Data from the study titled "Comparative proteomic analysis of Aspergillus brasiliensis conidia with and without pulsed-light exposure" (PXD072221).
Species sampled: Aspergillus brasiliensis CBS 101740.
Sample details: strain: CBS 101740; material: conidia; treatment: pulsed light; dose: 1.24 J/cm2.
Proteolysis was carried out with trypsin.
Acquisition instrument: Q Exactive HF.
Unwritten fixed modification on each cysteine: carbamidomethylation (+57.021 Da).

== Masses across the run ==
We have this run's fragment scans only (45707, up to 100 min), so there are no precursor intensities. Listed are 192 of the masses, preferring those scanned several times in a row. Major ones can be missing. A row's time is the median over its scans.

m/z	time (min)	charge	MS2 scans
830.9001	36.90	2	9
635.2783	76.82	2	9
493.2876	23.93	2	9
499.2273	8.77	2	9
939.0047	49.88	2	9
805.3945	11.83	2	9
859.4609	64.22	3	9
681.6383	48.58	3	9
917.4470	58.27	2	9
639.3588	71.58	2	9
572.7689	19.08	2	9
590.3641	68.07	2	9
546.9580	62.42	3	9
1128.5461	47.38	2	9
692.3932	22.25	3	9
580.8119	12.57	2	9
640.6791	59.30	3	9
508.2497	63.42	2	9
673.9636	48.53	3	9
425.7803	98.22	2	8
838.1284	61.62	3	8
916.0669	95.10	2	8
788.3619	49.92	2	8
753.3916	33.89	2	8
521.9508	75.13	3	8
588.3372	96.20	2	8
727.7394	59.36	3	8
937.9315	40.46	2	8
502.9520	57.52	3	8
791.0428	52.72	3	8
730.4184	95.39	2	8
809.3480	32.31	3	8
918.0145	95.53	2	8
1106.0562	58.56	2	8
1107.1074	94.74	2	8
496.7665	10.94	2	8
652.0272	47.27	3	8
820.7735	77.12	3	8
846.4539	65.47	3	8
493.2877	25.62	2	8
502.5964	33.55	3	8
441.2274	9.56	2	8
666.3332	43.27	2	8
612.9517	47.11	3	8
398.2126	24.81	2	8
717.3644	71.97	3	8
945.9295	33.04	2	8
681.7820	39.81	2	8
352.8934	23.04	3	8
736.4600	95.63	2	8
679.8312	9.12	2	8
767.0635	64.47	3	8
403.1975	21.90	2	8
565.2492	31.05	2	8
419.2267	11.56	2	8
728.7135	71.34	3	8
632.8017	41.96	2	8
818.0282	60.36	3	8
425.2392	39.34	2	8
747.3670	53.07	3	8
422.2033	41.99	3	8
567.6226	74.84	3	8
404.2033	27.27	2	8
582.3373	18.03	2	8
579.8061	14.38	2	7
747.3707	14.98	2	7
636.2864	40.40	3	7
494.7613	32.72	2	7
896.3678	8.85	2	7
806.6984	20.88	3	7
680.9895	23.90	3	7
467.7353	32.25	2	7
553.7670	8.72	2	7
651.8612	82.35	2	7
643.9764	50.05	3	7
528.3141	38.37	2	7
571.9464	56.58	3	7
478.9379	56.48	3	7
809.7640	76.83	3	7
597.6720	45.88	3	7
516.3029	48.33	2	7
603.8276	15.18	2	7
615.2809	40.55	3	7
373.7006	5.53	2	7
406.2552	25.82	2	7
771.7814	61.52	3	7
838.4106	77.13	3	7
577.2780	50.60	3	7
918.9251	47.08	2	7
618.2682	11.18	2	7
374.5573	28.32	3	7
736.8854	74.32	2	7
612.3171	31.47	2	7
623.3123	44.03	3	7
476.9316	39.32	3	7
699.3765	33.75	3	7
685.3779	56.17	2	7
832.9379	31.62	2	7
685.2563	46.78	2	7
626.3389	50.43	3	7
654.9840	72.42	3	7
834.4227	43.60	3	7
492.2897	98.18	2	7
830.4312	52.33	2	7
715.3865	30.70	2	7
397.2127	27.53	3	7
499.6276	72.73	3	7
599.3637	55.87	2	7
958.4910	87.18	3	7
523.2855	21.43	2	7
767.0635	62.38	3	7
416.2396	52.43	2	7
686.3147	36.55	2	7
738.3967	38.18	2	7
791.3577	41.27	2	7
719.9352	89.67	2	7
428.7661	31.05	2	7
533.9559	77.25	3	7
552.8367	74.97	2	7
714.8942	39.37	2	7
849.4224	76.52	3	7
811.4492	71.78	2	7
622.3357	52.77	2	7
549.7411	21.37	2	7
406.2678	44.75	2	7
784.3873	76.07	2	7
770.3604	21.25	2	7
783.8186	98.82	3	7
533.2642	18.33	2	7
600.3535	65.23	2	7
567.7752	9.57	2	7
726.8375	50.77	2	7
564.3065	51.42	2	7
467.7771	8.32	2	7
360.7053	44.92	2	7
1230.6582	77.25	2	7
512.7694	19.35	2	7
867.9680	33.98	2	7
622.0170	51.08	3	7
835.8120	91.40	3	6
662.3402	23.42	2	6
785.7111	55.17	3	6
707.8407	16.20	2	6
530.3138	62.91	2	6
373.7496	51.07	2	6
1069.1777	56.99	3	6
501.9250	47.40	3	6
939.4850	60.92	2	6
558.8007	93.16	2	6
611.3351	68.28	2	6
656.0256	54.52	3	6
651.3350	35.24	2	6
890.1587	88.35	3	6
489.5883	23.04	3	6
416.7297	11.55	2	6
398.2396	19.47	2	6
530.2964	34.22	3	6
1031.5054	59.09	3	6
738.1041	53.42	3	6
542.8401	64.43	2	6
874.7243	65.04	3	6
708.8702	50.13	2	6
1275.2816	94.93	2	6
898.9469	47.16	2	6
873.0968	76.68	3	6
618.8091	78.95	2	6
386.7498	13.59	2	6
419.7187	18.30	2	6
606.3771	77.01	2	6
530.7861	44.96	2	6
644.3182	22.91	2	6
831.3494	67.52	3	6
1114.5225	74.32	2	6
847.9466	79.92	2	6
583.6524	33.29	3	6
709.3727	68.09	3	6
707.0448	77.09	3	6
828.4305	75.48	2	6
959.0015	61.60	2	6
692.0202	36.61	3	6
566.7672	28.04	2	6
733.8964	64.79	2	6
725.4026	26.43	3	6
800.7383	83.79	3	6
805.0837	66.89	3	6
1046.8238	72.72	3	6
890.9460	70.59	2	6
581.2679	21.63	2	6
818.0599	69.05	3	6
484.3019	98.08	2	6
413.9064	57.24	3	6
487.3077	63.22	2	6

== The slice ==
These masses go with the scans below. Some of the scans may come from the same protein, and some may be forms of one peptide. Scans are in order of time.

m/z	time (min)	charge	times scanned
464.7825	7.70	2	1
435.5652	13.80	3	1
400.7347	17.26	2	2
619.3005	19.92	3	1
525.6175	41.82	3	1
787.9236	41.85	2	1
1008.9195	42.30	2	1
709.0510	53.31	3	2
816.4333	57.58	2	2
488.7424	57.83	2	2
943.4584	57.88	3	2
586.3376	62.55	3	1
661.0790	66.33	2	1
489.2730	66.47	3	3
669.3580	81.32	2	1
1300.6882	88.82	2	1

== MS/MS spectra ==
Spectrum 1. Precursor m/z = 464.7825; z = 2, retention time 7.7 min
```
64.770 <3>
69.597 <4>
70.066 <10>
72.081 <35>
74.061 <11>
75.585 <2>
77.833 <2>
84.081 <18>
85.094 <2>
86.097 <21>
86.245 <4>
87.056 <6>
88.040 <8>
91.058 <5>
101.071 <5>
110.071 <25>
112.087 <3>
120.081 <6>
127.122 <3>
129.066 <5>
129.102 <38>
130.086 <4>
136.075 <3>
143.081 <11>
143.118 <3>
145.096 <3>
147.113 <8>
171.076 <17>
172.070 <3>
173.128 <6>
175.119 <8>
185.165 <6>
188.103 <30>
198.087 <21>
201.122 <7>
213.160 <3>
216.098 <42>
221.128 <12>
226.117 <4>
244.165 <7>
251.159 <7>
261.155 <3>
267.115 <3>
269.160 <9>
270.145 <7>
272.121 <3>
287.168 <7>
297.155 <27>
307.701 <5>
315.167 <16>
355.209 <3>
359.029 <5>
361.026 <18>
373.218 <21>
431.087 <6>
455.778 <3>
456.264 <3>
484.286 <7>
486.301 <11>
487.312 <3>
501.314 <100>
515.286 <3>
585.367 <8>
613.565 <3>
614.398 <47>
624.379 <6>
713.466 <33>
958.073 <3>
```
Peptide call: NTVIPTRK
Reliability: good
Next best: none
Explained peaks: 70.066 -> Imm-P | 72.081 -> Imm-V | 74.061 -> Imm-T | 84.081 -> Imm-K-NH3 | 86.097 -> Imm-L/I | 87.056 -> a1 | 112.087 -> Imm-R-NH3 | 129.102 -> y1-H2O | 130.086 -> y1-NH3 | 147.113 -> y1 | 173.128 -> int TV-CO | 185.165 -> int VI-CO | 188.103 -> a2 | 198.087 -> b2-H2O | 201.122 -> int TV | 213.160 -> int VI | 216.098 -> b2 | 251.159 -> y4++ | 287.168 -> a3 | 297.155 -> b3-H2O | 307.701 -> y5++ | 315.167 -> b3 | 355.209 -> int PTR | 455.778 -> precursor-H2O++ | 456.264 -> precursor-NH3++ | 484.286 -> y4-NH3 | 501.314 -> y4 | 614.398 -> y5 | 713.466 -> y6

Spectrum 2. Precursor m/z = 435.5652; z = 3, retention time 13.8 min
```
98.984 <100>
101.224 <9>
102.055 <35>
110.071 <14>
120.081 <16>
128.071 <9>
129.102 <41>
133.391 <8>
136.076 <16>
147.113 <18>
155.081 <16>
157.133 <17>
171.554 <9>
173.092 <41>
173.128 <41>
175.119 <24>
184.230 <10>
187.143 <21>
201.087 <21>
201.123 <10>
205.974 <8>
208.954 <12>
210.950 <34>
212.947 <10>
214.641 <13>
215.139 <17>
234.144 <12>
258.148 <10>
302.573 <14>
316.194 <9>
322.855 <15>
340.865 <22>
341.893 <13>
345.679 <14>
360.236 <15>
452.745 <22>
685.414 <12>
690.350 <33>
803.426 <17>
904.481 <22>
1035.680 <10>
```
Peptide call: AESITITNDKGR
Reliability: firm
Next best: none
Explained peaks: 102.055 -> Imm-E | 173.092 -> a2 | 175.119 -> y1 | 201.087 -> b2 | 345.679 -> y6++ | 360.236 -> y3 | 452.745 -> y8++ | 690.350 -> y6 | 803.426 -> y7 | 904.481 -> y8

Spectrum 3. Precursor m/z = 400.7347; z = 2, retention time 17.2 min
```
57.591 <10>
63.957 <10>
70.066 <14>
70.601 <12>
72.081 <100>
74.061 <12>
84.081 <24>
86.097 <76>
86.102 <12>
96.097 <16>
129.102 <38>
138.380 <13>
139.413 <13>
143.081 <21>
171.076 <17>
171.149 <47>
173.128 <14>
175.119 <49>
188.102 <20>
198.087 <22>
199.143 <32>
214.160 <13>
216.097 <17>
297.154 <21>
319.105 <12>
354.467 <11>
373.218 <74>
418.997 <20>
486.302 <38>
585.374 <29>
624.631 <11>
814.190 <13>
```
Compared with scan 1, this peptide measures about 128.10 Da lighter. The peaks in common include that scan's b2. Shifted by that mass: scan 1's y4 to 373.218 (y3 here), y5 to 486.302 (y4 here), y6 to 585.374 (y5 here).
Peptide call: NTVIPTR
Reliability: good
Next best: none
Explained peaks: 70.066 -> Imm-P | 72.081 -> Imm-V | 74.061 -> Imm-T | 86.097 -> Imm-L/I | 175.119 -> y1 | 188.102 -> a2 | 198.087 -> b2-H2O | 216.097 -> b2 | 297.154 -> b3-H2O | 373.218 -> y3 | 486.302 -> y4 | 585.374 -> y5

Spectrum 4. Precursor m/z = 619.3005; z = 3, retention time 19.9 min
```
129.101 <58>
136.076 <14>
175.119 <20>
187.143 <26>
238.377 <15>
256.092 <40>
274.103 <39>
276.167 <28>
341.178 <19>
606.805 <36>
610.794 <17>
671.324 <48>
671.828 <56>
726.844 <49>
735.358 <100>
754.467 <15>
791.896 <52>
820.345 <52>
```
Peptide call: DGTIQEATTHRDDLQR
Reliability: good
Next best: none
Explained peaks: 175.119 -> y1 | 256.092 -> b3-H2O | 274.103 -> b3 | 606.805 -> y10++ | 671.324 -> y11++ | 671.828 -> y11++ iso1 | 726.844 -> y12-NH3++ | 735.358 -> y12++ | 791.896 -> y13++

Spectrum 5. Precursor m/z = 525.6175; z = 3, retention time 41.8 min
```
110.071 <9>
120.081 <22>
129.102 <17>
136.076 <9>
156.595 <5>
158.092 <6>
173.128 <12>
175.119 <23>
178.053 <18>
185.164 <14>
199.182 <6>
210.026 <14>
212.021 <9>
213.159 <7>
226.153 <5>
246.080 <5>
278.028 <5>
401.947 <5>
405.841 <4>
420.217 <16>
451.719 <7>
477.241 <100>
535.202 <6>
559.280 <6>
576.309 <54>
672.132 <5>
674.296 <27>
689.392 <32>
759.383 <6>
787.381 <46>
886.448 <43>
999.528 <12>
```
Peptide call: KSEVDDIVLVGGSTR
Reliability: firm
Next best: none
Explained peaks: 158.092 -> y1-NH3 | 175.119 -> y1 | 185.164 -> int IV-CO | 213.159 -> int IV | 420.217 -> y4 | 477.241 -> y5 | 576.309 -> y6 | 674.296 -> b6 | 689.392 -> y7 | 759.383 -> a7 | 787.381 -> b7 | 886.448 -> b8 | 999.528 -> b9

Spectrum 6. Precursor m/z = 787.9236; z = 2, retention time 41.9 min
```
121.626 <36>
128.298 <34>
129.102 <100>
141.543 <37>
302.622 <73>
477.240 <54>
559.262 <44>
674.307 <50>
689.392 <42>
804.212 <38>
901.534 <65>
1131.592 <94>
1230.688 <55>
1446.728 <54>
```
The same neutral mass as scan 5, at another charge and at about the same time. Recurring here: scan 5's b6, y5 and y7.
Peptide call: KSEVDDIVLVGGSTR
Reliability: firm
Next best: none
Explained peaks: 477.240 -> y5 | 559.262 -> b5 | 674.307 -> b6 | 689.392 -> y7 | 901.534 -> y9 | 1131.592 -> y11 | 1230.688 -> y12 | 1446.728 -> y14

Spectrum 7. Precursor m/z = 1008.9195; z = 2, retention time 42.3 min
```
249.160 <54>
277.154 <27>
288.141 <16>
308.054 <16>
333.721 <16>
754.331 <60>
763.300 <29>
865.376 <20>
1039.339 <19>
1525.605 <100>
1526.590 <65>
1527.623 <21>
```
Peptide call: LYGSAPADEDDEPSGHDEL
Reliability: tentative
Next best: none
Explained peaks: 249.160 -> a2 | 277.154 -> b2 | 754.331 -> y7 | 763.300 -> y14++ | 865.376 -> y8-H2O | 1525.605 -> y14

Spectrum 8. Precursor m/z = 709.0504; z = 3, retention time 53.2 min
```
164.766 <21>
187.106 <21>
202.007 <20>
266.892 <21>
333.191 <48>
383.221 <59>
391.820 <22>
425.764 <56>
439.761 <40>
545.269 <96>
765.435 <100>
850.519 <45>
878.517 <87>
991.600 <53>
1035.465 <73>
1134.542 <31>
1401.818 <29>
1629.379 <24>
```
Peptide call: IGRPLNNLIVSTSSQPDWK
Reliability: good
Next best: none
Explained peaks: 187.106 -> int VS | 333.191 -> y2 | 383.221 -> b7++ | 439.761 -> b8++ | 545.269 -> y4 | 765.435 -> b7 | 850.519 -> a8 | 878.517 -> b8 | 991.600 -> b9 | 1035.465 -> y9 | 1134.542 -> y10

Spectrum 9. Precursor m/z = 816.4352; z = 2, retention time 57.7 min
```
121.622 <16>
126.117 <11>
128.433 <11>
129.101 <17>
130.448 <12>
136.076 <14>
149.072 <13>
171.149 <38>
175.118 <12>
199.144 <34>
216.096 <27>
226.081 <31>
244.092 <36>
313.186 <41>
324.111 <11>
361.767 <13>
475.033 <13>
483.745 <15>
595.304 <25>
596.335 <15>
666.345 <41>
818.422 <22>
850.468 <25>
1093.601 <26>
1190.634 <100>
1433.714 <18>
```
Peptide call: VVNEPTAAAIAYGLDK
Reliability: good
Next best: none
Explained peaks: 129.101 -> y1-H2O | 136.076 -> Imm-Y | 171.149 -> a2 | 199.144 -> b2 | 216.096 -> int NE-CO | 226.081 -> int NE-H2O | 244.092 -> int NE | 313.186 -> b3 | 595.304 -> y5 | 666.345 -> y6 | 850.468 -> y8 | 1093.601 -> y11 | 1190.634 -> y12 | 1433.714 -> y14

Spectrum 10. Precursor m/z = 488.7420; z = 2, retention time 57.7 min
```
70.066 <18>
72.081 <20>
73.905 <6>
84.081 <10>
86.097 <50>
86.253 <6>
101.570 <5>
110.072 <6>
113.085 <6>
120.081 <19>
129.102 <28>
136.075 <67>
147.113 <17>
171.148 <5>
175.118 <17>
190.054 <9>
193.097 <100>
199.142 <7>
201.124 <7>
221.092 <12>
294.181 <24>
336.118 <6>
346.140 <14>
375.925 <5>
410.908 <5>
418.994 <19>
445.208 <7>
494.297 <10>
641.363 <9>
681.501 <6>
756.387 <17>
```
Peptide call: GYDFTVFK
Reliability: firm
Next best: none
Explained peaks: 72.081 -> Imm-V | 84.081 -> Imm-K-NH3 | 120.081 -> Imm-F | 129.102 -> y1-H2O | 136.075 -> Imm-Y | 147.113 -> y1 | 193.097 -> a2 | 201.124 -> int TV | 221.092 -> b2 | 294.181 -> y2 | 336.118 -> b3 | 494.297 -> y4 | 641.363 -> y5 | 756.387 -> y6

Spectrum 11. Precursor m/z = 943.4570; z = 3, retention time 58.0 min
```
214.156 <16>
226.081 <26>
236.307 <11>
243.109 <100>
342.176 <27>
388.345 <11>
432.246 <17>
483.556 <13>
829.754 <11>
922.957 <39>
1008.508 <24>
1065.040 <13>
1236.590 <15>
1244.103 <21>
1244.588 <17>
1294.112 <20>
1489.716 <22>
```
Peptide call: NQVNDENGLGGQIDEDDKQTILDAVK
Reliability: tentative
Next best: none
Explained peaks: 226.081 -> b2-NH3 | 243.109 -> b2 | 342.176 -> b3 | 432.246 -> y4 | 922.957 -> y17++ | 1065.040 -> y20++ | 1244.103 -> y23++ | 1489.716 -> y13

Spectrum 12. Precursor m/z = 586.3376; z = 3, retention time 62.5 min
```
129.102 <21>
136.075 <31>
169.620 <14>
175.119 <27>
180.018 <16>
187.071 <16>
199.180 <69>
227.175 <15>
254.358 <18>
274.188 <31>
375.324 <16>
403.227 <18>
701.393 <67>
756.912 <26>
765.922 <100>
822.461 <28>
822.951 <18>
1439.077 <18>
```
Peptide call: LIEPLRELFKDEVR
Reliability: good
Next best: none
Explained peaks: 175.119 -> y1 | 199.180 -> a2 | 227.175 -> b2 | 274.188 -> y2 | 403.227 -> y3 | 701.393 -> y11++ | 756.912 -> y12-H2O++ | 765.922 -> y12++ | 822.461 -> y13++

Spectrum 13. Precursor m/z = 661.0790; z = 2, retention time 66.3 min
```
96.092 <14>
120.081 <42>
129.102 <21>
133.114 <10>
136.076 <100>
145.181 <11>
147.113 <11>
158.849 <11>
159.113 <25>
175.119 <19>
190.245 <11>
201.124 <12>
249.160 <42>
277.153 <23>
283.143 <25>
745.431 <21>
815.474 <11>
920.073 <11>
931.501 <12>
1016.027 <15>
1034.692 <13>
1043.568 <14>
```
Peptide call: unassigned

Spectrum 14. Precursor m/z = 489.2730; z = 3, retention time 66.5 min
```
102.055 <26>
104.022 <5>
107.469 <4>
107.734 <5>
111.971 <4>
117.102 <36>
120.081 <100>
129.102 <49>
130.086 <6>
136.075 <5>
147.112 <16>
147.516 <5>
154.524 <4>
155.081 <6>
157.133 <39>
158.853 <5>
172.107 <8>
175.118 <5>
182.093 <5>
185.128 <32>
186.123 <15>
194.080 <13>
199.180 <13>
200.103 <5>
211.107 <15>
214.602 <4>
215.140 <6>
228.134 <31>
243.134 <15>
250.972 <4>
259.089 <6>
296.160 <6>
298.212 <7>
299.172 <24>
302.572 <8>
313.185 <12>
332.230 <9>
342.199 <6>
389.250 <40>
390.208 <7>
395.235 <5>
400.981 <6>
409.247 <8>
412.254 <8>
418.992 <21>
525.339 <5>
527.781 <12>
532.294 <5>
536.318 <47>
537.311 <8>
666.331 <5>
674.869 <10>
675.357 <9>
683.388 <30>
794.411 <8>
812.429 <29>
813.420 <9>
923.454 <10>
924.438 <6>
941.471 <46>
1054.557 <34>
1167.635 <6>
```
Peptide call: VQALLEEFFGGKK
Reliability: firm
Next best: none
Explained peaks: 102.055 -> Imm-E | 120.081 -> Imm-F | 129.102 -> y1-H2O | 130.086 -> y1-NH3 | 147.112 -> y1 | 157.133 -> int AL-CO | 172.107 -> int QA-CO | 185.128 -> int AL | 186.123 -> int GK | 200.103 -> int QA | 211.107 -> b2-NH3 | 215.140 -> int LE-CO | 228.134 -> b2 | 243.134 -> int LE | 298.212 -> int ALL | 299.172 -> b3 | 313.185 -> int QAL | 332.230 -> y3 | 342.199 -> y6++ | 389.250 -> y4 | 395.235 -> b4-NH3 | 412.254 -> b4 | 525.339 -> b5 | 527.781 -> y9++ | 536.318 -> y5 | 674.869 -> y12-H2O++ | 675.357 -> y12-NH3++ | 683.388 -> y6 | 794.411 -> y7-H2O | 812.429 -> y7 | 923.454 -> y8-H2O | 924.438 -> y8-NH3 | 941.471 -> y8 | 1054.557 -> y9 | 1167.635 -> y10

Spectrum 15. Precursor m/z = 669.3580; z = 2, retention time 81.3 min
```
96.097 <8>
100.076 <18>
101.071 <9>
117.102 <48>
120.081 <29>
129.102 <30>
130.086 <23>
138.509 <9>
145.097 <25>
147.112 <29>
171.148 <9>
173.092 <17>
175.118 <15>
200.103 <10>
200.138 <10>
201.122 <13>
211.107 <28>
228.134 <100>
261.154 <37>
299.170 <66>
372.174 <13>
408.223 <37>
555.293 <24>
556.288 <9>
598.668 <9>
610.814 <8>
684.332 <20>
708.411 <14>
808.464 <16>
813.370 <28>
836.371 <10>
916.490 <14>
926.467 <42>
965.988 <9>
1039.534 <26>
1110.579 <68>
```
Against scan 14, the neutral mass is about 128.10 Da lighter. The peaks in common include that scan's b2, b3 and y1. Moved by the same mass: that scan's y4 to 261.154 (y3 here), y5 to 408.223 (y4 here), y6 to 555.293 (y5 here), y7 to 684.332 (y6 here), y8 to 813.370 (y7 here).
Peptide call: VQALLEEFFGGK
Reliability: firm
Next best: none
Explained peaks: 101.071 -> Imm-Q | 120.081 -> Imm-F | 129.102 -> y1-H2O | 130.086 -> y1-NH3 | 147.112 -> y1 | 200.103 -> int QA | 200.138 -> a2 | 211.107 -> b2-NH3 | 228.134 -> b2 | 261.154 -> y3 | 299.170 -> b3 | 372.174 -> int LEE | 408.223 -> y4 | 555.293 -> y5 | 610.814 -> y11-H2O++ | 684.332 -> y6 | 813.370 -> y7 | 926.467 -> y8 | 1039.534 -> y9 | 1110.579 -> y10

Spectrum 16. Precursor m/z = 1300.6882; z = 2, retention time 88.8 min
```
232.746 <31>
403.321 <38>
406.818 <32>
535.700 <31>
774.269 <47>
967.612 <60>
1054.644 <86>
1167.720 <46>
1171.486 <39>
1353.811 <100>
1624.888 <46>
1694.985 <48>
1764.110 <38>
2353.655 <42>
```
Peptide call: TETSEDEIAGNVWISPLLALELAK at M+1
Reliability: tentative
Next best: none
Explained peaks: 774.269 -> b7-H2O | 967.612 -> y9 | 1054.644 -> y10 | 1167.720 -> y11 | 1353.811 -> y12 | 1694.985 -> y16

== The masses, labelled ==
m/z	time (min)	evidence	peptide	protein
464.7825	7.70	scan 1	NTVIPTRK	Endoplasmic reticulum chaperone BIP (A0A1L9V1X6)
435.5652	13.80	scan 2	AESITITNDKGR	Endoplasmic reticulum chaperone BIP (A0A1L9V1X6)
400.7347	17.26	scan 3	NTVIPTR	Endoplasmic reticulum chaperone BIP (A0A1L9V1X6)
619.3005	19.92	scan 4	DGTIQEATTHRDDLQR	Enoyl reductase (ER) domain-containing protein (A0A1L9UDW2)
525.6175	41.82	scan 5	KSEVDDIVLVGGSTR	Endoplasmic reticulum chaperone BIP (A0A1L9V1X6)
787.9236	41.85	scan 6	KSEVDDIVLVGGSTR	Endoplasmic reticulum chaperone BIP (A0A1L9V1X6)
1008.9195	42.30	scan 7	LYGSAPADEDDEPSGHDEL (uncertain)	Endoplasmic reticulum chaperone BIP (A0A1L9V1X6), if the peptide is right
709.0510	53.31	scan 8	IGRPLNNLIVSTSSQPDWK	Enoyl reductase (ER) domain-containing protein (A0A1L9UDW2)
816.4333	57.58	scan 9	VVNEPTAAAIAYGLDK	Endoplasmic reticulum chaperone BIP (A0A1L9V1X6)
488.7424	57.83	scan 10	GYDFTVFK	Enoyl reductase (ER) domain-containing protein (A0A1L9UDW2)
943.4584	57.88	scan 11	NQVNDENGLGGQIDEDDKQTILDAVK (uncertain)	Endoplasmic reticulum chaperone BIP (A0A1L9V1X6), if the peptide is right
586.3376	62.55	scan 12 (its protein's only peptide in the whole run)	LIEPLRELFKDEVR	GMP synthase [glutamine-hydrolyzing] (A0A1L9UUL8) (rests on one peptide)
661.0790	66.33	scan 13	unassigned	-
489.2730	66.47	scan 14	VQALLEEFFGGKK	Endoplasmic reticulum chaperone BIP (A0A1L9V1X6)
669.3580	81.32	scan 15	VQALLEEFFGGK	Endoplasmic reticulum chaperone BIP (A0A1L9V1X6)
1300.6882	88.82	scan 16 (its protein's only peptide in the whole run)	TETSEDEIAGNVWISPLLALELAK at M+1 (uncertain)	Cell pattern formation-associated protein stuA (A0A1L9UG18), if the peptide is right (rests on one peptide)

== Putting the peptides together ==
- Scans 1, 2, 3, 5, 6, 9, 14 and 15: 7 peptides of Endoplasmic reticulum chaperone BIP (ASPBRDRAFT_25437, A0A1L9V1X6). These scans cover residues 217-232, 372-386, 390-402, 459-466 and 540-551 of its 672 residues. Scans 7 and 11 may belong here too.
- Scans 4, 8 and 10: 3 peptides of Enoyl reductase (ER) domain-containing protein (ASPBRDRAFT_130124, A0A1L9UDW2). These scans cover residues 2-9, 13-28 and 220-238 of its 332 residues.